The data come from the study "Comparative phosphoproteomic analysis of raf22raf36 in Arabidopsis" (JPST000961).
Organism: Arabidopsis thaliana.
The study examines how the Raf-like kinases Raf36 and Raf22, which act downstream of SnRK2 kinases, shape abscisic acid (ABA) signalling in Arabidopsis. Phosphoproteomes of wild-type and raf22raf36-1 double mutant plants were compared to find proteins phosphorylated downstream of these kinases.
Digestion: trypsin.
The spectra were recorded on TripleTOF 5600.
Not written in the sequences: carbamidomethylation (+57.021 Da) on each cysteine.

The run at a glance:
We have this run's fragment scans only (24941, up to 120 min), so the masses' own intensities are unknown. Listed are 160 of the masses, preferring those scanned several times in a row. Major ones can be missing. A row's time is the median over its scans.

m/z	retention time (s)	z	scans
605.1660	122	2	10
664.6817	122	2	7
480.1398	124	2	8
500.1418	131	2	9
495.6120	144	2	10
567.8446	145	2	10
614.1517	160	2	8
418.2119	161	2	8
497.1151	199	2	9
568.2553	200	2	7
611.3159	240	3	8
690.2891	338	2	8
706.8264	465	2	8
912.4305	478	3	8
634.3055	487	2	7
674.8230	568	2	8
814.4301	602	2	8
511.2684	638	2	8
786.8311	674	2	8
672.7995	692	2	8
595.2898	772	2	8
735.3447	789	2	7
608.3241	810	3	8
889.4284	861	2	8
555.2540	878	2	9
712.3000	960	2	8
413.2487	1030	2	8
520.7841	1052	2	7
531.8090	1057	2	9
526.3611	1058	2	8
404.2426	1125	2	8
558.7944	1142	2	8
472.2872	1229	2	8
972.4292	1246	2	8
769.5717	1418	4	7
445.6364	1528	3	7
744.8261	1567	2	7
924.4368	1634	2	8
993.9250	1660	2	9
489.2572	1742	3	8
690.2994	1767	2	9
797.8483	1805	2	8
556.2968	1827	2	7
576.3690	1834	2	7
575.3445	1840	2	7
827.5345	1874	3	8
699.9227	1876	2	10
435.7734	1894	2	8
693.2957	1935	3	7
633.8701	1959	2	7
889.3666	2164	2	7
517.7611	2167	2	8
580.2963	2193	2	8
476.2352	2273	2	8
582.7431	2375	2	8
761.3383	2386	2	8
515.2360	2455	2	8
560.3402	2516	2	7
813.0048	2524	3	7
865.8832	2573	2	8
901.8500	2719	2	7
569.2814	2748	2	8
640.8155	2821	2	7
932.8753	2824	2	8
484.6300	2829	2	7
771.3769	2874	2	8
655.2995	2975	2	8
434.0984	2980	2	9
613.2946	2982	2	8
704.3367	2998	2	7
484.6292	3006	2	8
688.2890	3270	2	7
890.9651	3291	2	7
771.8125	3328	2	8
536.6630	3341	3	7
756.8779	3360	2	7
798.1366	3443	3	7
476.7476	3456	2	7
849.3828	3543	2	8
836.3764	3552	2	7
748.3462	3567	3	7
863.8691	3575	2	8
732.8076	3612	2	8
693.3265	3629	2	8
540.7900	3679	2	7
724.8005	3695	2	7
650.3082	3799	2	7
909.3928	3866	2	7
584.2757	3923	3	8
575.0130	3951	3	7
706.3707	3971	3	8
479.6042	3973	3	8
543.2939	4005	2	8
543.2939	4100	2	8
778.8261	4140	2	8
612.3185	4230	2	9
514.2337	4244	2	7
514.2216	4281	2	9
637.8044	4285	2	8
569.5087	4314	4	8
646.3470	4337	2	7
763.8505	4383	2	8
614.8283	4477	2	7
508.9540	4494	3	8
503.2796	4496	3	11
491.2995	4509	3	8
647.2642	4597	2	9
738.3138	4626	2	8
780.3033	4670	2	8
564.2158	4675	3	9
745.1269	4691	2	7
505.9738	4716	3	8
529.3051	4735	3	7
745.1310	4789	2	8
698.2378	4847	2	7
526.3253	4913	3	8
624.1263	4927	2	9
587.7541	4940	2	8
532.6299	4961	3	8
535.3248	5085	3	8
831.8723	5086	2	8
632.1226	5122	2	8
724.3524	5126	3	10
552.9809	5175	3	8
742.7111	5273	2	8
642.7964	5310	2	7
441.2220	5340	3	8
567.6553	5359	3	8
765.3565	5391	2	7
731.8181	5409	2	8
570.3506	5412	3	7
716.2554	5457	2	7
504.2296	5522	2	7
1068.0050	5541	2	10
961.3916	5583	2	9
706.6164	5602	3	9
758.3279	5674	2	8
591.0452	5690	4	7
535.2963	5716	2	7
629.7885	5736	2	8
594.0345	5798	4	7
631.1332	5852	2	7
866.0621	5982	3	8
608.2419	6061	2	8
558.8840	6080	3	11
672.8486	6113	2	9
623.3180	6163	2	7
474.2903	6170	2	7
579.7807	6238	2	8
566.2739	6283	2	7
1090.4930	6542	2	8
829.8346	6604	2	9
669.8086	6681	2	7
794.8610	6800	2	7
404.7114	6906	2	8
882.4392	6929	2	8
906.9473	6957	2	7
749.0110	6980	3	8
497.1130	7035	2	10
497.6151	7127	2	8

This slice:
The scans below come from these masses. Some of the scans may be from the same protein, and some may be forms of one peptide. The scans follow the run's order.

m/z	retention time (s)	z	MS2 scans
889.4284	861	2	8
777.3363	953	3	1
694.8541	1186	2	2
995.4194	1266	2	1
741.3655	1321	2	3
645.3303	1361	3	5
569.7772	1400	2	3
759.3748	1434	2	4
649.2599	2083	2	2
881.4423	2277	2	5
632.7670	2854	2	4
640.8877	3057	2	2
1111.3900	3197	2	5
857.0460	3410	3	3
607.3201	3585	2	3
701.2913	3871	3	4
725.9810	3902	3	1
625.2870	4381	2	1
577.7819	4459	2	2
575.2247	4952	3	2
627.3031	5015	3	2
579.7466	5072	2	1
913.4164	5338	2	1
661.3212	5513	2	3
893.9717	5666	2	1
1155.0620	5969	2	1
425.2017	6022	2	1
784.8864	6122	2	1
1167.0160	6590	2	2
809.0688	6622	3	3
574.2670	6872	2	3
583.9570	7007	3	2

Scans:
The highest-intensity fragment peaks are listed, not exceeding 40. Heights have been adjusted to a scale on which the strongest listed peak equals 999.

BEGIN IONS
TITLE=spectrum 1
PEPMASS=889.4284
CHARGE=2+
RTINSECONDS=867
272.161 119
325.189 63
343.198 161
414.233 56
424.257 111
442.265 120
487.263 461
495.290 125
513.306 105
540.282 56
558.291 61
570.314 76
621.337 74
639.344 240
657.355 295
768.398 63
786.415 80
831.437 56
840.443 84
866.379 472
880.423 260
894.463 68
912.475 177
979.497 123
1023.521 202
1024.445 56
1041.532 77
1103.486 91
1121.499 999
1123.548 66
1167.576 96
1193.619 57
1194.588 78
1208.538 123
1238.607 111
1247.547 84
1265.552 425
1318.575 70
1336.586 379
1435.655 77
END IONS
Matched peaks: 487.26 (y5), 866.38 (y8 +PTT(ph)), 1024.45 (y10 +GT), 1121.50 (y11 +P), 1208.54 (y12 +S), 1265.55 (y13 +G), 1336.59 (y14 +A), 1435.66 (y15 +V), 272.16 (b3 +TVA), 343.20 (b4 +A), 442.27 (b5 +V), 513.31 (b6 +A), 657.36 (b8 +GS), 912.48 (b11 +PGT), 768.40 (y8-H3PO4), 1023.52 (y11-H3PO4), 1103.49 (y11-H2O), 1167.58 (y13-H3PO4), 1247.55 (y13-H2O), 1238.61 (y14-H3PO4), 1318.58 (y14-H2O), 325.19 (b4-H2O), 424.26 (b5-H2O), 495.29 (b6-H2O), 639.34 (b8-H2O), 894.46 (b11-H2O), 1193.62 (b14-H3PO4), 840.44 (parent-H3PO4^2), 880.42 (parent-H2O^2)
Top candidate: TVAAVAGSPGTPTT(ph)PGSAR - medium / TVAAVAGSPGTPT(ph)TPGSAR - very low
Positional isomers that this scan does not fully resolve.
Source protein: Dormancy-associated protein homolog 1 (DRMH1, P93017)

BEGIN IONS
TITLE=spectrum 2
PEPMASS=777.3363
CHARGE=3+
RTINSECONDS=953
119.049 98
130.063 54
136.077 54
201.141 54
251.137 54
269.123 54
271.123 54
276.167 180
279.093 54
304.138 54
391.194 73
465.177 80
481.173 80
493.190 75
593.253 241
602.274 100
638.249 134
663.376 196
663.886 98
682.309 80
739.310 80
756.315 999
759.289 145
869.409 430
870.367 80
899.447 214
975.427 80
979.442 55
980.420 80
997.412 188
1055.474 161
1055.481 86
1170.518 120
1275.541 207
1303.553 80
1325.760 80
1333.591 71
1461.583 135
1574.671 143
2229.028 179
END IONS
Matched peaks: 276.17 (y2 +TR), 391.19 (y3 +D), 593.25 (y5 +SD), 756.32 (y6 +Y), 869.41 (y7 +L), 1055.48 (y8 +W), 1170.52 (y9 +D), 997.41 (b9), 638.25 (b11^2 +YD), 1461.58 (b12 +W), 1574.67 (b13 +L), 304.14 (b3-H2O), 602.27 (b6-H3PO4), 899.45 (b9-H3PO4), 682.31 (b12-H3PO4^2), 465.18 (int YDW), 136.08 (Y immonium)
Top candidate: PSHPNS(ph)PTVYDWLYSDDTR - medium / PS(ph)HPNSPTVYDWLYSDDTR - very low
Positional isomers that this scan does not fully resolve.
Source protein: Dormancy-associated protein homolog 1 (DRMH1, P93017)

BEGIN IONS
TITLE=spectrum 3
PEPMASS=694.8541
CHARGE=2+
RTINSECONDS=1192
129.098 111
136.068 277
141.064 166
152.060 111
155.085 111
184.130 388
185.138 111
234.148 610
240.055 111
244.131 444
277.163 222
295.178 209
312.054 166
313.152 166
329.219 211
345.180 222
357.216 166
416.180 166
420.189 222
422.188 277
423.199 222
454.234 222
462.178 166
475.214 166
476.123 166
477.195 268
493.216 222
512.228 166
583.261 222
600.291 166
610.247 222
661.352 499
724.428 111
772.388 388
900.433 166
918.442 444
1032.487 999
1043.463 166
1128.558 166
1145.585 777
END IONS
Matched peaks: 234.15 (y2 +SK), 661.35 (y6), 918.44 (y8 +EQ), 1032.49 (y9 +N), 1145.59 (y10 +I), 244.13 (b3 +SGV), 357.22 (b4 +I), 600.29 (b6 +NE), 345.18 (y3-H2O), 772.39 (y7-NH3), 900.43 (y8-H2O), 1128.56 (y10-NH3), 454.23 (b5-NH3), 583.26 (b6-NH3), 329.22 (a4)
Top candidate: SGVINEQNLAESK - low / SGVINEQNIAESK - low
These differ only by I and L, which have the same mass.
Source protein: ATP synthase subunit beta, chloroplastic (atpB, P19366)

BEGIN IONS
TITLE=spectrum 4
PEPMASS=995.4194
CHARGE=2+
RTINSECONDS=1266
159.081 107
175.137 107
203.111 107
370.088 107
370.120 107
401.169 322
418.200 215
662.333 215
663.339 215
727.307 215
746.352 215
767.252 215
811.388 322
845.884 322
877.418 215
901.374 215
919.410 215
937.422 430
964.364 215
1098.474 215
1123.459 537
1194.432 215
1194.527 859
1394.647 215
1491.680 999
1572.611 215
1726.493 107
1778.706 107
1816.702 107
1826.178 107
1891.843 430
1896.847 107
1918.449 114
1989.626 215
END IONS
Matched peaks: 418.20 (y4), 662.33 (y6 +PF), 877.42 (y8 +TN), 1194.53 (y11 +ADM), 1394.65 (y13 +SL), 1491.68 (y14 +P), 746.35 (y14^2), 1572.61 (b14), 845.88 (y16-NH3^2), 401.17 (b4-H3PO4), 964.36 (b9-H2O)
Top candidate: T(ph)TSEPSLADMTNPFGGER - very low / TT(ph)SEPSLADMTNPFGGER - very low / TTS(ph)EPSLADMTNPFGGER - very low
Positional isomers that this scan does not fully resolve.
Source protein: SNAP25 homologous protein SNAP33 (SNAP33, Q9S7P9)

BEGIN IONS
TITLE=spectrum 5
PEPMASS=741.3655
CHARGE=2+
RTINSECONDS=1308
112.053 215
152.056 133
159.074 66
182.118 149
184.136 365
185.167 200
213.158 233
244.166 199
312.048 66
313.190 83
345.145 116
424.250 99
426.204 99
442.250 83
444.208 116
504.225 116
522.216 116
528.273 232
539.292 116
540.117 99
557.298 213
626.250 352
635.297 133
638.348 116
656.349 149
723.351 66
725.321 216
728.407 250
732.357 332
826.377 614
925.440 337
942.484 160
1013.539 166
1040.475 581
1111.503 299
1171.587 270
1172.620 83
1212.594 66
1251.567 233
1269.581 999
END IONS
Matched peaks: 244.17 (y2 +PK), 626.25 (y5 +SQS(ph)), 725.32 (y6 +V), 826.38 (y7 +T), 925.44 (y8 +V), 1040.48 (y9 +D), 1111.50 (y10 +A), 1269.58 (y12 +GT), 635.30 (y12^2), 213.16 (b2 +IV), 557.30 (b6), 656.35 (b7 +V), 313.19 (y3-H3PO4), 528.27 (y5-H3PO4), 728.41 (y7-H3PO4), 942.48 (y9-H3PO4), 1013.54 (y10-H3PO4), 1171.59 (y12-H3PO4), 1251.57 (y12-H2O), 424.25 (b5-H2O), 539.29 (b6-H2O), 638.35 (b7-H2O), 185.17 (a2), 732.36 (parent-H2O^2)
Top candidate: IVGTADVTVSQS(ph)PK - high
Source protein: Cyclin-T1-4 (CYCT1-4, Q8GYM6)

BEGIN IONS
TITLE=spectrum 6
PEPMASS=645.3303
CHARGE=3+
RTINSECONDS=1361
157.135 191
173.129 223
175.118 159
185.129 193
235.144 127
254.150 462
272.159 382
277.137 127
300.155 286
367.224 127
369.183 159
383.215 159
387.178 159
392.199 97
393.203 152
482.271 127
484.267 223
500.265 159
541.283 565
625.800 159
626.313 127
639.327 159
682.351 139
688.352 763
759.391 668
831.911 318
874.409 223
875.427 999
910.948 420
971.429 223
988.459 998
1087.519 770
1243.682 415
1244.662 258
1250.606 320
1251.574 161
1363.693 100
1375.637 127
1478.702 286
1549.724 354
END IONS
Matched peaks: 175.12 (y1 +R), 383.22 (y3 +AH), 484.27 (y4 +T), 541.28 (y5 +G), 688.35 (y6 +F), 759.39 (y7 +A), 874.41 (y8 +D), 988.46 (y9 +N), 1087.52 (y10 +V), 1250.61 (y11 +Y), 625.80 (y11^2), 1363.69 (y12 +L), 682.35 (y12^2), 1478.70 (y13 +D), 1549.72 (y14 +A), 831.91 (y15^2 +L), 875.43 (y16^2 +S), 910.95 (y17^2 +A), 185.13 (b2 +LA), 272.16 (b3 +S), 971.43 (y9-NH3), 254.15 (b3-H2O), 157.14 (a2), 639.33 (parent-H2O^3), 300.16 (int LAD)
Top candidate: LASLADLYVNDAFGTAHR - high
Source protein: Phosphoglycerate kinase 1, chloroplastic (PGK1, Q9LD57) (or a close relative)

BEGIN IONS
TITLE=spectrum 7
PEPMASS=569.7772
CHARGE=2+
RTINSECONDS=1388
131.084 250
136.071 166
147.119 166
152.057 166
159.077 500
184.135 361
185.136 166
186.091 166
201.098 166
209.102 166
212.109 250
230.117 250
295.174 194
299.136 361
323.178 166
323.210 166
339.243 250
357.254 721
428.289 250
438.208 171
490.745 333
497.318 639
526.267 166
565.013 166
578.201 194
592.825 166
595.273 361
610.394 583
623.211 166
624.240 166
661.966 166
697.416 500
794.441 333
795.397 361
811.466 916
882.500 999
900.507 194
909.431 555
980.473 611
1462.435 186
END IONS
Matched peaks: 357.25 (y3 +PIK), 428.29 (y4 +A), 795.40 (y7 +SLS(ph)), 909.43 (y8 +N), 980.47 (y9 +A), 490.75 (y9^2), 159.08 (b2 +AS), 230.12 (b3 +A), 497.32 (y5-H3PO4), 610.39 (y6-H3PO4), 697.42 (y7-H3PO4), 811.47 (y8-H3PO4), 882.50 (y9-H3PO4), 526.27 (b6-H2O), 131.08 (a2)
Top candidate: ASANSLS(ph)APIK - high
Source protein: Protein kinase superfamily protein (At4g10730, F4JMF4)

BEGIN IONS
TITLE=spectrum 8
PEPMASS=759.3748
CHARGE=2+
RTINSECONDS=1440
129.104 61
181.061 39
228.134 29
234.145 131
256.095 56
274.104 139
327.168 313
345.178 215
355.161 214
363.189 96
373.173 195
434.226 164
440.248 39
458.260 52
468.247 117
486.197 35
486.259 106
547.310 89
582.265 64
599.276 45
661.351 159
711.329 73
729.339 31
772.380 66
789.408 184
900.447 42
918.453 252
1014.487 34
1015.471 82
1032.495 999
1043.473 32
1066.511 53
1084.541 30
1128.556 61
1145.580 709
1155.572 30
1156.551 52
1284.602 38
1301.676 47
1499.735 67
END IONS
Matched peaks: 234.15 (y2 +SK), 363.19 (y3 +E), 434.23 (y4 +A), 547.31 (y5 +L), 661.35 (y6 +N), 789.41 (y7 +Q), 918.45 (y8 +E), 1032.50 (y9 +N), 1145.58 (y10 +I), 1301.68 (y12 +GV), 274.10 (b3 +ESG), 373.17 (b4 +V), 486.26 (b5 +I), 729.34 (b7 +NE), 1084.54 (b10 +QNL), 1155.57 (b11 +A), 1284.60 (b12 +E), 129.10 (y1-H2O), 345.18 (y3-H2O), 772.38 (y7-NH3), 900.45 (y8-H2O), 1014.49 (y9-H2O), 1015.47 (y9-NH3), 1128.56 (y10-NH3), 256.10 (b3-H2O), 355.16 (b4-H2O), 468.25 (b5-H2O), 711.33 (b7-H2O), 1066.51 (b10-H2O), 458.26 (a5), 228.13 (int IN), 486.20 (int NEQN)
Top candidate: ESGVINEQNLAESK - low / ESGVINEQNIAESK - low
These differ only by I and L, which have the same mass.
Source protein: ATP synthase subunit beta, chloroplastic (atpB, P19366)

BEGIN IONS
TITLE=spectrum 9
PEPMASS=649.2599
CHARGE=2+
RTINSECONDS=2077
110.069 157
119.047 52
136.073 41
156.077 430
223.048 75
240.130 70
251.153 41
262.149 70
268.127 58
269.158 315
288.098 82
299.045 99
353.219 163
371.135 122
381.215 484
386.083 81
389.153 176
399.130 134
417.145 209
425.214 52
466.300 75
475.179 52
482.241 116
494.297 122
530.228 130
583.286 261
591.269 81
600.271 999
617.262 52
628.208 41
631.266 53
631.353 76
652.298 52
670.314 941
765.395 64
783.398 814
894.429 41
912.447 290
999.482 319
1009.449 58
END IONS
Matched peaks: 262.15 (y2 +SR), 425.21 (y3 +Y), 482.24 (y4 +G), 583.29 (y5 +T), 670.31 (y6 +S), 783.40 (y7 +L), 912.45 (y8 +E), 999.48 (y9 +S), 299.05 (b2 +S(ph)M), 386.08 (b3 +S), 628.21 (b5 +EL), 652.30 (y6-H2O), 765.40 (y7-H2O), 894.43 (y8-H2O), 288.10 (b3-H3PO4), 417.15 (b4-H3PO4), 530.23 (b5-H3PO4), 617.26 (b6-H3PO4), 600.27 (parent-H3PO4^2), 136.07 (Y immonium)
Top candidate: S(ph)MSELSTGYSR - high
Source protein: Alkaline/neutral invertase CINV1 (CINV1, Q9LQF2)

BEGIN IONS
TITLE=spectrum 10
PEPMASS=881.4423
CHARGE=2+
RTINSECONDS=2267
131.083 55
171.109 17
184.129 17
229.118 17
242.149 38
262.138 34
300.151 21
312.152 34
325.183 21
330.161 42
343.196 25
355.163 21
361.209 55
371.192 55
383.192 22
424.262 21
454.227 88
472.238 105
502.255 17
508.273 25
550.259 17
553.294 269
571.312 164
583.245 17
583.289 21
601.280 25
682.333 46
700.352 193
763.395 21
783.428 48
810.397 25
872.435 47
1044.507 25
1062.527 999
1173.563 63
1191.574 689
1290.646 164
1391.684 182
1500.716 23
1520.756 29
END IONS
Matched peaks: 262.14 (y2 +DK), 361.21 (y3 +V), 763.40 (y7), 1062.53 (y10 +PTT), 1191.57 (y11 +E), 1290.65 (y12 +V), 1391.68 (y13 +T), 1520.76 (y14 +E), 810.40 (y15^2 +V), 242.15 (b3 +AAV), 371.19 (b4 +E), 472.24 (b5 +T), 571.31 (b6 +V), 700.35 (b7 +E), 1500.72 (b15), 343.20 (y3-H2O), 1044.51 (y10-H2O), 1173.56 (y11-H2O), 454.23 (b5-H2O), 553.29 (b6-H2O), 682.33 (b7-H2O), 872.44 (parent-H2O^2), 229.12 (int VE)
Top candidate: AAVETVEPTTDSSIVDK - high
Source protein: Transketolase-1, chloroplastic (TKL-1, Q8RWV0)

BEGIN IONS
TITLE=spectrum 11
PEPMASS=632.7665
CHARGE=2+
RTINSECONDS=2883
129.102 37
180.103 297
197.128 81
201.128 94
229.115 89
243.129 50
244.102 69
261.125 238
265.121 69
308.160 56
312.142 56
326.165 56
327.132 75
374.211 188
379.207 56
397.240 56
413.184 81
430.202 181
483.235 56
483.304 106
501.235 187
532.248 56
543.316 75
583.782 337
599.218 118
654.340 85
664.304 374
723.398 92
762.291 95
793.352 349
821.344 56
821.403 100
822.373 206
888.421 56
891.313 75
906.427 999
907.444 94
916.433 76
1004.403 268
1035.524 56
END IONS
Matched peaks: 599.22 (y5), 762.29 (y6 +Y), 891.31 (y7 +E), 1004.40 (y8 +L), 261.13 (b2 +LM(ox)), 374.21 (b3 +L), 430.20 (y4-H3PO4), 501.24 (y5-H3PO4), 664.30 (y6-H3PO4), 793.35 (y7-H3PO4), 906.43 (y8-H3PO4), 197.13 (b2-CH4SO), 583.78 (parent-H3PO4^2)
Top candidate: LM(ox)LEYAGS(ph)ER - high
Source protein: Protein CHUP1, chloroplastic (CHUP1, Q9LI74)

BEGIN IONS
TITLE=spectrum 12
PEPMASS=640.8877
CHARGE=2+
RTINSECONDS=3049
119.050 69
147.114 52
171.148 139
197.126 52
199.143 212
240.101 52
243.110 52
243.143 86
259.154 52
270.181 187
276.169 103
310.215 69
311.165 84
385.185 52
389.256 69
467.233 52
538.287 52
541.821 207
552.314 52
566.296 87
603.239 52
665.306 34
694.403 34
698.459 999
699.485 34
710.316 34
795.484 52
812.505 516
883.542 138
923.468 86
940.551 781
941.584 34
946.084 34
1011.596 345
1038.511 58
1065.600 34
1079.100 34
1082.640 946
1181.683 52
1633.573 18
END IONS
Matched peaks: 276.17 (y2 +TR), 389.26 (y3 +I), 698.46 (y6 +PVL), 812.51 (y7 +N), 883.54 (y8 +A), 940.55 (y9 +G), 1011.60 (y10 +A), 1082.64 (y11 +A), 541.82 (y11^2), 1181.68 (y12 +V), 199.14 (b2 +VV), 270.18 (b3 +A), 795.48 (y7-NH3), 1065.60 (y11-NH3), 566.30 (b7-NH3), 171.15 (a2), 243.11 (int GAN), 310.22 (int PVL)
Top candidate: VVAAGANPVLITR - high
Source protein: Chaperonin 60 subunit beta 1, chloroplastic (CPN60B1, P21240) (or a close relative)

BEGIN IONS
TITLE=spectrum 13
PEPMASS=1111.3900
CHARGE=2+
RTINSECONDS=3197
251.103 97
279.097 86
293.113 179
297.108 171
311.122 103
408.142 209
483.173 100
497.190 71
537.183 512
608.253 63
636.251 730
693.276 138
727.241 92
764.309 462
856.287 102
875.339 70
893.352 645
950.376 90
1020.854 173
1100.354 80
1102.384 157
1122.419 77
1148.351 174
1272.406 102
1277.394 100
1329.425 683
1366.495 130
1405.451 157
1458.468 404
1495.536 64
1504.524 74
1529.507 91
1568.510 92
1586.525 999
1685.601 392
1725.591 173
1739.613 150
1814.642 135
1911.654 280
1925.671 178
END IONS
Matched peaks: 297.11 (y2 +DY), 483.17 (y4 +GE), 727.24 (y6 +DE), 856.29 (y7 +E), 1100.35 (y9 +DE), 1272.41 (y11 +GD), 1329.43 (y12 +G), 1458.47 (y13 +E), 1529.51 (y14 +A), 1586.53 (y15 +G), 1685.60 (y16 +V), 1814.64 (y17 +E), 279.10 (b2 +DY), 408.14 (b3 +E), 537.18 (b4 +E), 636.25 (b5 +V), 693.28 (b6 +G), 764.31 (b7 +A), 893.35 (b8 +E), 950.38 (b9 +G), 1122.42 (b11 +GD), 1366.50 (b13 +DE), 1495.54 (b14 +E), 1739.61 (b16 +DE), 1925.67 (b18 +GE), 1568.51 (y15-H2O), 875.34 (b8-H2O), 251.10 (a2), 608.25 (a5), 1102.38 (parent-H2O^2), 293.11 (int YE)
Top candidate: DYEEVGAEGGDDEEDEGEDY - medium / DYEEVGAEGGDDEDDEGEEY - very low
The fragments do not clearly separate these candidates.
Source protein: Tubulin alpha-5 chain (TUBA5, B9DHQ0), if the peptide is right

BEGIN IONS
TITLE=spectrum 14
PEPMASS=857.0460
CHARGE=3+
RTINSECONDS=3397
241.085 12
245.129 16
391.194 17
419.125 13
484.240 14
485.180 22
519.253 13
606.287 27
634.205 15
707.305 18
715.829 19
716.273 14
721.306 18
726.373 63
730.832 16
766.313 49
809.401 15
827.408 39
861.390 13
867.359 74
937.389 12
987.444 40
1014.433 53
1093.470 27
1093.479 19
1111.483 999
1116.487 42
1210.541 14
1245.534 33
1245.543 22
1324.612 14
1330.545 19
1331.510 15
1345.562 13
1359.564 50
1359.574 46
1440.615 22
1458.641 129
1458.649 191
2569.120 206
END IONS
Matched peaks: 391.19 (y3 +TDR), 519.25 (y4 +Q), 606.29 (y5 +S), 766.31 (y6 +C), 867.36 (y7 +T), 1014.43 (y8 +F), 1111.48 (y9 +P), 1210.54 (y10 +V), 484.24 (b4), 726.37 (b6 +EI), 827.41 (b7 +T), 987.44 (b8 +C), 1116.49 (b9 +E), 1245.53 (b10 +E), 1359.57 (b11 +N), 1458.64 (b12 +V), 1093.47 (y9-H2O), 809.40 (b7-H2O), 1440.62 (b12-H2O), 721.31 (b12-NH3^2), 2569.12 (parent), 245.13 (int PF), 419.13 (int CEE)
Top candidate: KPEEEITCEENVPFTCSQTDR - high
Source protein: Myrosinase 2 (TGG2, Q9C5C2)

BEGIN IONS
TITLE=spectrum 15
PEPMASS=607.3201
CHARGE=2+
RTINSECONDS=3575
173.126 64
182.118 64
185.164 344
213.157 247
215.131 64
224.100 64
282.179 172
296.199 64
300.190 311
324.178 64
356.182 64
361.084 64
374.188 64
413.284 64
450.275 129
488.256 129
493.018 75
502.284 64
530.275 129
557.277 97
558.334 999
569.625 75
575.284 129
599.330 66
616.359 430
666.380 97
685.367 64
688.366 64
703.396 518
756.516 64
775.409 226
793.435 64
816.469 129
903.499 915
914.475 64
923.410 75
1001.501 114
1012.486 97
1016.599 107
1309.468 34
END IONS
Matched peaks: 450.28 (y3 +FRK), 1001.50 (y8), 213.16 (b2 +VL), 300.19 (b3 +S), 413.28 (b4 +L), 616.36 (y5-H3PO4), 703.40 (y6-H3PO4), 816.47 (y7-H3PO4), 903.50 (y8-H3PO4), 1016.60 (y9-H3PO4), 282.18 (b3-H2O), 666.38 (b7-H3PO4), 185.16 (a2), 558.33 (parent-H3PO4^2)
Top candidate: VLSLSPS(ph)FRK - fairly high / VLSLS(ph)PSFRK - very low
Positional isomers that this scan does not fully resolve.
Source protein: Probable alpha,alpha-trehalose-phosphate synthase [UDP-forming] 8 (TPS8, Q0WUI9) (or a close relative)

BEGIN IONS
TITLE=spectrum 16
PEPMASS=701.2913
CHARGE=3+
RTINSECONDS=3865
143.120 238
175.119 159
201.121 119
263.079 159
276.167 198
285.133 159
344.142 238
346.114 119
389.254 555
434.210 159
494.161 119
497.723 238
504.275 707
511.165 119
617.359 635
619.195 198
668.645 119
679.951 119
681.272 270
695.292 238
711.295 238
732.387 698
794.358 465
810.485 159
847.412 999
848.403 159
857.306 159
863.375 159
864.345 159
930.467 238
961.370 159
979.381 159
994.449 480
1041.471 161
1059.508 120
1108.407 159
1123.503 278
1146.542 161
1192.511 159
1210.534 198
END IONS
Matched peaks: 175.12 (y1 +R), 276.17 (y2 +T), 389.25 (y3 +L), 504.28 (y4 +D), 617.36 (y5 +L), 732.39 (y6 +D), 847.41 (y7 +D), 994.45 (y8 +M(ox)), 497.72 (y8^2), 1123.50 (y9 +E), 1210.53 (y10 +S), 979.38 (b9), 1108.41 (b10 +E), 857.31 (b15^2), 1192.51 (y10-H2O), 434.21 (b5-H3PO4), 681.27 (b7-H3PO4), 794.36 (b8-H3PO4), 961.37 (b9-H2O), 143.12 (a2), 679.95 (parent-CH4SO^3), 695.29 (parent-H2O^3), 201.12 (int SL), 344.14 (int DDL)
Top candidate: AVGS(ph)HCSLSEM(ox)DDLDLTR - fairly high / AVGSHCS(ph)LSEM(ox)DDLDLTR - very low
Positional isomers that this scan does not fully resolve.
Source protein: Alkaline/neutral invertase CINV1 (CINV1, Q9LQF2)

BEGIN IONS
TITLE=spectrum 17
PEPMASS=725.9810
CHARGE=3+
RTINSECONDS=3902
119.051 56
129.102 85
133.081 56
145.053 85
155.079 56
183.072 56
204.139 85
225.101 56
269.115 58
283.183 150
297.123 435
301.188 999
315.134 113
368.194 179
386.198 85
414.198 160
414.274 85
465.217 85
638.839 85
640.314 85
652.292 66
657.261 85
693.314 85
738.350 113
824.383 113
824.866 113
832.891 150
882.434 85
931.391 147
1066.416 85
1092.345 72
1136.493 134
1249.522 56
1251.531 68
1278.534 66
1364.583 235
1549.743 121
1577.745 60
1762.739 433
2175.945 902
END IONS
Matched peaks: 301.19 (y3 +PGK), 414.27 (y4 +L), 652.29 (y11^2), 738.35 (y13^2 +TA), 1762.74 (y16 +DGD), 315.13 (b3 +EAN), 414.20 (b4 +V), 129.10 (y1-H2O), 1549.74 (y15-H3PO4), 832.89 (y16-H3PO4^2), 882.43 (y17-H3PO4^2), 297.12 (b3-H2O), 693.31 (parent-H3PO4^3), 2175.95 (parent)
Top candidate: EANVDGDTAS(ph)QHEAAWLPGK - fairly high
Source protein: Vacuolar fusion protein MON1 homolog (MON1, Q9SKN1)

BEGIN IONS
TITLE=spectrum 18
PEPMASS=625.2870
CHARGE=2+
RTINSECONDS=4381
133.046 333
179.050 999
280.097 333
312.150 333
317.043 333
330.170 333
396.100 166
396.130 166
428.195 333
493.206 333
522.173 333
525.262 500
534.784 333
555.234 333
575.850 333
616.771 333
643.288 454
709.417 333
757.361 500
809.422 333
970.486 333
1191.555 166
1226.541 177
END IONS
Matched peaks: 179.05 (y1 +C), 280.10 (y2 +T), 493.21 (y4 +NV), 330.17 (b3 +DTL), 757.36 (b7), 970.49 (b9 +NV), 312.15 (b3-H2O), 616.77 (parent-NH3^2)
Top candidate: DTLGQEINVTC - low
Source protein: ATP synthase subunit beta, chloroplastic (atpB, P19366), if the peptide is right

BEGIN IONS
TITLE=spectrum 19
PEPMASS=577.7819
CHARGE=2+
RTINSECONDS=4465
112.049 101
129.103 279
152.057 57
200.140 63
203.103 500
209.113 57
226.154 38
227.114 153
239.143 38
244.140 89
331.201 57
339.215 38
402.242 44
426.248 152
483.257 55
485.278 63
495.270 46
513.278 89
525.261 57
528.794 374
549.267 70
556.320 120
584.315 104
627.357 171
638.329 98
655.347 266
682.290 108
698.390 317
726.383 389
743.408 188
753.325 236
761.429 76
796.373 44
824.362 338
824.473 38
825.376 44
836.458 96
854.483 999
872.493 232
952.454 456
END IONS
Matched peaks: 203.10 (y2 +PS), 331.20 (y3 +K), 402.24 (y4 +A), 244.14 (b2 +SR), 682.29 (b6), 753.33 (b7 +A), 824.36 (b8 +A), 952.45 (b9 +K), 525.26 (b10^2 +P), 485.28 (y10-H3PO4^2), 227.11 (b2-NH3), 339.22 (b3-H2O), 426.25 (b4-H3PO4), 513.28 (b5-H3PO4), 584.32 (b6-H3PO4), 655.35 (b7-H3PO4), 726.38 (b8-H3PO4), 854.48 (b9-H3PO4), 796.37 (a8), 528.79 (parent-H3PO4^2), 200.14 (int AK), 226.15 (int KP)
Top candidate: SRLS(ph)SAAAKPS - medium / SRLSS(ph)AAAKPS - very low
Positional isomers that this scan does not fully resolve.
Source protein: Small ribosomal subunit protein eS6z (RPS6A, O48549)

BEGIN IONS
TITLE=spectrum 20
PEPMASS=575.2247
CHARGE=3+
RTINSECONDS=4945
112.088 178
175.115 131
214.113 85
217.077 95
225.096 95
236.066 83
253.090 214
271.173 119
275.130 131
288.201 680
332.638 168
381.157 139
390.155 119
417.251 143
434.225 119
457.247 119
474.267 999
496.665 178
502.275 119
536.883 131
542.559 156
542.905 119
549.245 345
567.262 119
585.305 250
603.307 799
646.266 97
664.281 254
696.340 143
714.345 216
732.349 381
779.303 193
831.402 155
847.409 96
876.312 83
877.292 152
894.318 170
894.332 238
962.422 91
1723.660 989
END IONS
Matched peaks: 288.20 (y2 +IR), 417.25 (y3 +E), 474.27 (y4 +G), 603.31 (y5 +E), 732.35 (y6 +E), 962.42 (y8 +DD), 536.88 (y13^3), 253.09 (b2 +DH), 877.29 (b7), 496.67 (b8^2 +D), 271.17 (y2-NH3), 457.25 (y4-NH3), 585.31 (y5-H2O), 714.35 (y6-H2O), 549.25 (b5-H3PO4), 275.13 (b5-H3PO4^2), 664.28 (b6-H3PO4), 332.64 (b6-H3PO4^2), 779.30 (b7-H3PO4), 390.16 (b7-H3PO4^2), 894.33 (b8-H3PO4), 225.10 (a2), 542.56 (parent-H3PO4^3), 1723.66 (parent), 112.09 (R-NH3 immonium)
Top candidate: DHRAS(ph)DDDEEGEIR - high
Source protein: At1g80930/F23A5_23 (At1g80930, Q9SAG7)

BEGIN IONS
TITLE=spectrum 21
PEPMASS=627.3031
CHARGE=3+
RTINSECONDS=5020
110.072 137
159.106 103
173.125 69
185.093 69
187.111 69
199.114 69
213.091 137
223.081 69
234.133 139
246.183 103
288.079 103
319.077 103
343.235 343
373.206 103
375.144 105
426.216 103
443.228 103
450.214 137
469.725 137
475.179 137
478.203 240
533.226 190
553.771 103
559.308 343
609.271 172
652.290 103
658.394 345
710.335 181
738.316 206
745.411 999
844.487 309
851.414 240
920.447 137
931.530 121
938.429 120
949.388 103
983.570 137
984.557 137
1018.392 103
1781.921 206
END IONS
Matched peaks: 246.18 (y2 +VK), 343.24 (y3 +P), 559.31 (y5 +TD), 745.41 (y7 +SV), 373.21 (y7^2), 844.49 (y8 +V), 185.09 (b2 +SP), 949.39 (b8), 478.20 (b5-H3PO4), 738.32 (b7-H3PO4), 851.41 (b8-H3PO4), 938.43 (b9-H3PO4), 469.73 (b9-H3PO4^2), 652.29 (b12-H2O^2), 187.11 (int SV), 110.07 (H immonium)
Top candidate: SPSS(ph)HPYLSVSVTDPVK - low / SPS(ph)SHPYLSVSVTDPVK - very low / S(ph)PSSHPYLSVSVTDPVK - very low
Positional isomers that this scan does not fully resolve.
Source protein: Sorting nexin 1 (SNX1, Q9FG38)

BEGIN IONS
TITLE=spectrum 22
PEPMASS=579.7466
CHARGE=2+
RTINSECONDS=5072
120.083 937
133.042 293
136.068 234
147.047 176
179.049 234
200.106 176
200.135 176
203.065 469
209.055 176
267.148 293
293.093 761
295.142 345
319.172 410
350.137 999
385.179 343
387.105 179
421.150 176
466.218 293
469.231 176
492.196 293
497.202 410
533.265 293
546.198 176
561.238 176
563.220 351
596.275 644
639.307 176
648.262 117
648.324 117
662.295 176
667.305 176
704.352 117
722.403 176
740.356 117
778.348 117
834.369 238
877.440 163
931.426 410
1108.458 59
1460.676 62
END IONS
Matched peaks: 179.05 (y1 +C), 293.09 (y2 +N), 421.15 (y3 +Q), 492.20 (y4 +A), 563.22 (y5 +A), 662.30 (y6 +V), 203.07 (b2 +SD), 350.14 (b3 +F), 497.20 (b4 +F), 596.28 (b5 +V), 667.31 (b6 +A), 546.20 (y5-NH3), 200.11 (int AQ), 120.08 (F immonium), 133.04 (C(cam) immonium)
Top candidate: SDFFVAAQNC - high
Source protein: Triosephosphate isomerase, cytosolic (CTIMC, P48491)

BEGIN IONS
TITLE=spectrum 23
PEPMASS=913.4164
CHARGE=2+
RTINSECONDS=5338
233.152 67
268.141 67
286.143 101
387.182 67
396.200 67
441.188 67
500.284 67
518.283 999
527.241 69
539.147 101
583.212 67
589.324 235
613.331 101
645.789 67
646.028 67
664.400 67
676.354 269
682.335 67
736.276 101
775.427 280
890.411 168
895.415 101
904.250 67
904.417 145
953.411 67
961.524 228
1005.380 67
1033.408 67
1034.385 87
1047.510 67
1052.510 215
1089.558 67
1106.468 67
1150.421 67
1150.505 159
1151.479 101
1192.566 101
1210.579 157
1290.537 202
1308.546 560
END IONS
Matched peaks: 233.15 (y2 +TL), 518.28 (y5 +PTS), 589.32 (y6 +A), 676.35 (y7 +S), 775.43 (y8 +V), 961.52 (y10 +SV), 1089.56 (y11 +Q), 539.15 (b4), 1308.55 (b12), 1033.41 (b9-H2O), 1034.39 (b9-NH3), 1052.51 (b10-H3PO4), 1210.58 (b12-H3PO4), 1290.54 (b12-H2O), 904.42 (parent-H2O^2), 286.14 (int PTS)
Top candidate: DNQT(ph)PTQSVVSAPTSTL - fairly high
Source protein: 26S proteasome non-ATPase regulatory subunit 3 homolog B (RPN3B, Q9LQR8)

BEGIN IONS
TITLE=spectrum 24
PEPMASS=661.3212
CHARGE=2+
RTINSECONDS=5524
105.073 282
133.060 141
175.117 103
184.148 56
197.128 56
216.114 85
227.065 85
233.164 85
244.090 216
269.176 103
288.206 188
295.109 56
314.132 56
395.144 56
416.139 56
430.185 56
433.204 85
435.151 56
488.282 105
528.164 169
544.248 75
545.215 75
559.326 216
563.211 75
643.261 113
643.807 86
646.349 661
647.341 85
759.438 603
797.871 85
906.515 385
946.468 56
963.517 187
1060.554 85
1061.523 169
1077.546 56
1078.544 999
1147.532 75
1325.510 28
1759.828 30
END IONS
Matched peaks: 175.12 (y1 +R), 288.21 (y2 +L), 488.28 (y4 +AE), 559.33 (y5 +A), 646.35 (y6 +S), 759.44 (y7 +I), 906.52 (y8 +F), 963.52 (y9 +G), 1078.54 (y10 +N(deam)), 244.09 (b2 +DQ), 416.14 (b4 +N(deam)G), 563.21 (b5 +F), 1147.53 (b11), 1060.55 (y10-H2O), 1061.52 (y10-NH3), 227.07 (b2-NH3), 433.20 (int N(deam)GFI)
Top candidate: DQN(deam)GFISAAELR - high
Source protein: Calmodulin-1 (CAM1, P0DH95) (or a close relative)

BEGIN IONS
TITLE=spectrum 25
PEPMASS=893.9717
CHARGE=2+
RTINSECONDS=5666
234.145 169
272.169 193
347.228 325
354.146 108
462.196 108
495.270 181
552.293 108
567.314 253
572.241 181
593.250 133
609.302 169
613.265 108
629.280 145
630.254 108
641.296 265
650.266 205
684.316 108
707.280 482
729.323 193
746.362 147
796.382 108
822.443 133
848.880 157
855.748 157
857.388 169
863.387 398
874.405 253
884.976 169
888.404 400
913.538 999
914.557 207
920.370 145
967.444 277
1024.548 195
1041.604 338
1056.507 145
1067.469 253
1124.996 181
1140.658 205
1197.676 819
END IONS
Matched peaks: 234.15 (y2 +SK), 347.23 (y3 +I), 913.54 (y9), 1041.60 (y10 +Q), 1140.66 (y11 +V), 1197.68 (y12 +G), 462.20 (b4), 874.41 (b8), 572.24 (b5-H2O), 630.25 (b6-NH3), 729.32 (b7-NH3), 857.39 (b8-NH3), 884.98 (parent-H2O^2), 567.31 (int PGELAV)
Top candidate: EFANQGVQPGELAVISK - fairly high
Source protein: Monodehydroascorbate reductase 1, peroxisomal (MDAR1, Q9LFA3)

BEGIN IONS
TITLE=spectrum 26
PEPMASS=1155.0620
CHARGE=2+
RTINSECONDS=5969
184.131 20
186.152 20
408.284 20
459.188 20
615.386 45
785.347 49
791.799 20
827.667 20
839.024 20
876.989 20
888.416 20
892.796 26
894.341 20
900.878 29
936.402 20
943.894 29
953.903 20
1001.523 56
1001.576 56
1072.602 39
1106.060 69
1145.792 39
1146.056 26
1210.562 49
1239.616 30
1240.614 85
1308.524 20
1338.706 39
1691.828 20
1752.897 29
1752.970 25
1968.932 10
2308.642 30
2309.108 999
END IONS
Relative to scan 23, this peptide measures about 483.29 Da heavier. Recurring here: scan 23's b12. Moved by the same mass: that scan's y5 to 1001.58 (y9 here), y6 to 1072.60 (y10 here).
Matched peaks: 615.39 (y5), 1001.58 (y9), 1072.60 (y10 +A), 1239.62 (y11 +S(ph)), 459.19 (b4), 785.35 (b7 +PTQ), 1308.52 (b12), 1752.97 (y17-H3PO4), 876.99 (y17-H3PO4^2), 1210.56 (b12-H3PO4), 1106.06 (parent-H3PO4^2), 1146.06 (parent-H2O^2), 2309.11 (parent)
Top candidate: DNQTPTQSVVS(ph)APTSTLQNLK - fairly high
Source protein: 26S proteasome non-ATPase regulatory subunit 3 homolog B (RPN3B, Q9LQR8)

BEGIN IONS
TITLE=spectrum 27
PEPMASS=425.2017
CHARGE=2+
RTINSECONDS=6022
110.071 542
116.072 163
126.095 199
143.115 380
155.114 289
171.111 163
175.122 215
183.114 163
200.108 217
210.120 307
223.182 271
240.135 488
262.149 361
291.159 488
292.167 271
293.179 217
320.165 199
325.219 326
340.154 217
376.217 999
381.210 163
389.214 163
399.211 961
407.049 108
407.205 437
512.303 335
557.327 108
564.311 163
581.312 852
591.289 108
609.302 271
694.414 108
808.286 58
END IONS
Matched peaks: 175.12 (y1 +R), 262.15 (y2 +S), 399.21 (y3 +H), 512.30 (y4 +L), 340.15 (y5^2 +S(ph)), 171.11 (b2 +GL), 581.31 (y5-H3PO4), 291.16 (y5-H3PO4^2), 694.41 (y6-H3PO4), 240.14 (b3-H3PO4), 143.12 (a2), 376.22 (parent-H3PO4^2), 110.07 (H immonium)
Top candidate: GLS(ph)LHSR - fairly high
Source protein: TOM1-like protein 5 (TOL5, Q9FFQ0)

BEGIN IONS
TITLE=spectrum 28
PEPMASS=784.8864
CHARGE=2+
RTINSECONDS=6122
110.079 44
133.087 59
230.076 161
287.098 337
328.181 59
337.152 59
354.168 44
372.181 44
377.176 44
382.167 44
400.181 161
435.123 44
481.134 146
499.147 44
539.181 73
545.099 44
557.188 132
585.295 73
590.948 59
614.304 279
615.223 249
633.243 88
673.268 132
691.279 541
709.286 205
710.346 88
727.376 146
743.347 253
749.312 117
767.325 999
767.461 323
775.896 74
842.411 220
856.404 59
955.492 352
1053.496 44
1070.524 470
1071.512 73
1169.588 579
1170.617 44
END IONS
Matched peaks: 614.30 (y5), 743.35 (y6 +E), 842.41 (y7 +V), 955.49 (y8 +L), 1070.52 (y9 +D), 1169.59 (y10 +V), 585.30 (y10^2), 230.08 (b2 +DN), 287.10 (b3 +G), 400.18 (b4 +I), 1053.50 (y9-NH3), 382.17 (b4-H2O)
Top candidate: DNGIVDLVEHTSNR - high
Source protein: Diphthine--ammonia ligase (At3g04480, F4J3Q1)

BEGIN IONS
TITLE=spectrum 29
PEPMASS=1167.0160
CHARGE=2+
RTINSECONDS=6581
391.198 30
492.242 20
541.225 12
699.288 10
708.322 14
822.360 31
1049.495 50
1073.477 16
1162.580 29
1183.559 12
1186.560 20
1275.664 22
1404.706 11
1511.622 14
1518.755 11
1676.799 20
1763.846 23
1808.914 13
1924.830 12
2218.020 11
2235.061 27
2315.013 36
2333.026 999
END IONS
Matched peaks: 391.20 (y3 +PM(ox)K), 492.24 (y4 +T), 708.32 (y6 +SE), 822.36 (y7 +N), 1049.50 (y9 +NI), 1162.58 (y10 +L), 1275.66 (y11 +L), 1404.71 (y12 +E), 1518.76 (y13 +N), 1676.80 (y15 +GT), 1763.85 (y16 +S), 1073.48 (b11-H3PO4), 1186.56 (b12-H3PO4), 1924.83 (b18-H2O), 2333.03 (parent)
Top candidate: S(ph)SDSLSGTNELLNINSETPM(ox)K - low / SS(ph)DSLSGTNELLNINSETPM(ox)K - very low / SSDS(ph)LSGTNELLNINSETPM(ox)K - very low
Positional isomers that this scan does not fully resolve.
Source protein: Vacuolar protein sorting-associated protein 9A (VPS9A, Q9LT31)

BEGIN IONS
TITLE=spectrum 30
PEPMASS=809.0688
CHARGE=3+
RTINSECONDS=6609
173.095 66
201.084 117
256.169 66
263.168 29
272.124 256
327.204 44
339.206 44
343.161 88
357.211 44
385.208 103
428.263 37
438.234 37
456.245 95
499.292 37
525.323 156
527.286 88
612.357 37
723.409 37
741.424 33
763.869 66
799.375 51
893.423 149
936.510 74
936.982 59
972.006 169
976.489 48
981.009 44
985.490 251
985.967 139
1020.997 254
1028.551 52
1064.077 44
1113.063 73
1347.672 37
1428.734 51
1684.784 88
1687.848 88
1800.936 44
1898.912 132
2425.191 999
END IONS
Matched peaks: 525.32 (y4), 263.17 (y4^2), 612.36 (y5 +S), 763.87 (y13^2), 799.38 (y14^2 +A), 1684.78 (y15 +S), 893.42 (y16^2 +T), 1898.91 (y17 +L), 985.49 (y18^2 +A), 1021.00 (y19^2 +A), 1113.06 (y21^2 +AL), 201.08 (b2 +AE), 272.12 (b3 +A), 385.21 (b4 +L), 456.25 (b5 +A), 527.29 (b6 +A), 741.42 (b8 +LT), 1428.73 (y13-H3PO4), 1687.85 (y16-H3PO4), 1800.94 (y17-H3PO4), 976.49 (y18-H2O^2), 972.01 (y19-H3PO4^2), 1064.08 (y21-H3PO4^2), 438.23 (b5-H2O), 723.41 (b8-H2O), 1028.55 (b11-H2O), 173.10 (a2), 357.21 (a4), 2425.19 (parent), 327.20 (int ALAA)
Top candidate: AEALAALTSAFNSS(ph)PSSKSPPRR - low / AEALAALTSAFNSSPSS(ph)KSPPRR - very low / AEALAALTSAFNSSPS(ph)SKSPPRR - very low / AEALAALTSAFNS(ph)SPSSKSPPRR - very low
Positional isomers that this scan does not fully resolve.
Source protein: Villin-3 (VLN3, O81645)

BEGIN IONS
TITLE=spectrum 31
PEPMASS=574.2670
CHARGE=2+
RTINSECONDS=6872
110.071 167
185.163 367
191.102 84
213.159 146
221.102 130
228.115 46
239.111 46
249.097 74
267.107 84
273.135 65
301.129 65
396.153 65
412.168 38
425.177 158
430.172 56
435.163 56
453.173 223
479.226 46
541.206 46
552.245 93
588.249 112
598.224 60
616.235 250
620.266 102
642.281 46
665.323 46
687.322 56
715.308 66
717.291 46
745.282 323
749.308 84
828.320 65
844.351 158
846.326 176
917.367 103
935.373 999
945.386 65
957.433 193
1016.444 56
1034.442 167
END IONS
Matched peaks: 191.10 (y2 +TA), 620.27 (y5 +HYE), 749.31 (y6 +E), 935.37 (y8 +GE), 1034.44 (y9 +V), 213.16 (b2 +IV), 665.32 (b6), 957.43 (b8 +YE), 917.37 (y8-H2O), 185.16 (a2), 239.11 (int EH-CO), 249.10 (int EH-H2O), 267.11 (int EH), 273.14 (int HY-CO), 301.13 (int HY), 396.15 (int EEH), 430.17 (int EHY), 453.17 (int GEEH), 110.07 (H immonium)
Top candidate: IVGEEHYETA - high
Source protein: ATP synthase subunit beta, chloroplastic (atpB, P19366)

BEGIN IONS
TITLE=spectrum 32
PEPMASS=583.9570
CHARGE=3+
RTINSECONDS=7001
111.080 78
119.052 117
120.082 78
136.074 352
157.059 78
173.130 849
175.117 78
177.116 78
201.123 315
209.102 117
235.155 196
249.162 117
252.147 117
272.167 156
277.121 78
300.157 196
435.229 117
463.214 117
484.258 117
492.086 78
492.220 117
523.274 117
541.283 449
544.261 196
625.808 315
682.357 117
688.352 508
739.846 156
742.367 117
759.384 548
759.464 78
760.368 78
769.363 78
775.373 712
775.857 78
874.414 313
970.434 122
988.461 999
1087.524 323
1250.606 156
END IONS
Compared with scan 6, this peptide measures about 184.12 Da lighter. Recurring here: scan 6's y5, y6, y7, y8, y9, y10, y11 and y11^2. Shifted by that mass, divided by the ion's charge: scan 6's y15^2 to 739.85 (y13^2 here).
Matched peaks: 175.12 (y1 +R), 484.26 (y4 +TAH), 541.28 (y5 +G), 688.35 (y6 +F), 759.38 (y7 +A), 874.41 (y8 +D), 988.46 (y9 +N), 1087.52 (y10 +V), 544.26 (y10^2), 1250.61 (y11 +Y), 625.81 (y11^2), 739.85 (y13^2 +DL), 775.37 (y14^2 +A), 201.12 (b2 +SL), 523.27 (y5-H2O), 742.37 (y7-NH3), 970.43 (y9-H2O), 173.13 (a2), 209.10 (int AH), 300.16 (int LAD), 463.21 (int ADLY), 120.08 (F immonium), 136.07 (Y immonium)
Top candidate: SLADLYVNDAFGTAHR - high
Source protein: Phosphoglycerate kinase 1, chloroplastic (PGK1, Q9LD57) (or a close relative)

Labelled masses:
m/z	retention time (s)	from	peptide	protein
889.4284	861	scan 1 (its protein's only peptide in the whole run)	TVAAVAGSPGTPTT(ph)PGSAR (site uncertain)	DRMH1 (rests on one peptide)
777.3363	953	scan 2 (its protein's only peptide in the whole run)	PSHPNS(ph)PTVYDWLYSDDTR (site uncertain)	DRMH1 (rests on one peptide)
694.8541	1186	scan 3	SGVINEQNLAESK (I or L uncertain)	atpB
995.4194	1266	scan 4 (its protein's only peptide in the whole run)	T(ph)TSEPSLADMTNPFGGER (site uncertain)	SNAP33 (rests on one peptide)
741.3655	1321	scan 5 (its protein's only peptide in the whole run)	IVGTADVTVSQS(ph)PK	CYCT1-4 (rests on one peptide)
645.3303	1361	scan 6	LASLADLYVNDAFGTAHR	PGK1 (or a close relative)
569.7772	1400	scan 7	ASANSLS(ph)APIK	Protein kinase superfamily protein (F4JMF4)
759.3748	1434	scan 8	ESGVINEQNLAESK (I or L uncertain)	atpB
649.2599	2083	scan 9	S(ph)MSELSTGYSR	CINV1
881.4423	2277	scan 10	AAVETVEPTTDSSIVDK	TKL-1
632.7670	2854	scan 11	LM(ox)LEYAGS(ph)ER	CHUP1
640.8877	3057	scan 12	VVAAGANPVLITR	CPN60B1 (or a close relative)
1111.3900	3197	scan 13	DYEEVGAEGGDDEEDEGEDY (uncertain)	TUBA5, if the peptide is right
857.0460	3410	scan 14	KPEEEITCEENVPFTCSQTDR	TGG2
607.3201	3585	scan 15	VLSLSPS(ph)FRK (site uncertain)	TPS8 (or a close relative)
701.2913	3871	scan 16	AVGS(ph)HCSLSEM(ox)DDLDLTR (site uncertain)	CINV1
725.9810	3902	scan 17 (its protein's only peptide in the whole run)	EANVDGDTAS(ph)QHEAAWLPGK	MON1 (rests on one peptide)
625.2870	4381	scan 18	DTLGQEINVTC (uncertain)	atpB, if the peptide is right
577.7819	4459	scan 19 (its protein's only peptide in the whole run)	SRLS(ph)SAAAKPS (site uncertain)	RPS6A (rests on one peptide)
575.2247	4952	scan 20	DHRAS(ph)DDDEEGEIR	At1g80930/F23A5_23 (Q9SAG7)
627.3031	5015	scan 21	SPSS(ph)HPYLSVSVTDPVK (site uncertain)	SNX1
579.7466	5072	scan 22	SDFFVAAQNC	CTIMC
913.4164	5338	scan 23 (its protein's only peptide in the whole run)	DNQT(ph)PTQSVVSAPTSTL	RPN3B (rests on one peptide)
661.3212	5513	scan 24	DQN(deam)GFISAAELR	CAM1 (or a close relative)
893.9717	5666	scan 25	EFANQGVQPGELAVISK	MDAR1
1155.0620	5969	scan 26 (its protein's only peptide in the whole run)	DNQTPTQSVVS(ph)APTSTLQNLK	RPN3B (rests on one peptide)
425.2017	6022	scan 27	GLS(ph)LHSR	TOL5
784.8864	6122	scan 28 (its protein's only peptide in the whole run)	DNGIVDLVEHTSNR	Diphthine--ammonia ligase (F4J3Q1) (rests on one peptide)
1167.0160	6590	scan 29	S(ph)SDSLSGTNELLNINSETPM(ox)K (site uncertain)	VPS9A
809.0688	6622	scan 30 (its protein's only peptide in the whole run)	AEALAALTSAFNSS(ph)PSSKSPPRR (site uncertain)	VLN3 (rests on one peptide)
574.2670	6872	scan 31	IVGEEHYETA	atpB
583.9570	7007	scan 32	SLADLYVNDAFGTAHR	PGK1 (or a close relative)

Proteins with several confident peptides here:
- Scans 1 and 2: 2 peptides of Dormancy-associated protein homolog 1 (DRMH1, P93017). These scans cover residues 40-58 and 86-104 of its 108 residues.
- Scans 3, 8 and 31: 3 peptides of ATP synthase subunit beta, chloroplastic (atpB, P19366). These scans cover residues 218-231 and 379-388 of its 498 residues. Scan 18 may belong here too.
- Scans 6 and 32: 2 peptides of Phosphoglycerate kinase 1, chloroplastic (PGK1, Q9LD57). These scans cover residues 213-230 of its 481 residues. Each could also come from a close relative.
- Scans 9 and 16: 2 peptides of Alkaline/neutral invertase CINV1 (CINV1, Q9LQF2). These scans cover residues 8-25 and 44-54 of its 551 residues.
- Scans 23 and 26: 2 peptides of 26S proteasome non-ATPase regulatory subunit 3 homolog B (RPN3B, Q9LQR8). These scans cover residues 9-29 of its 487 residues.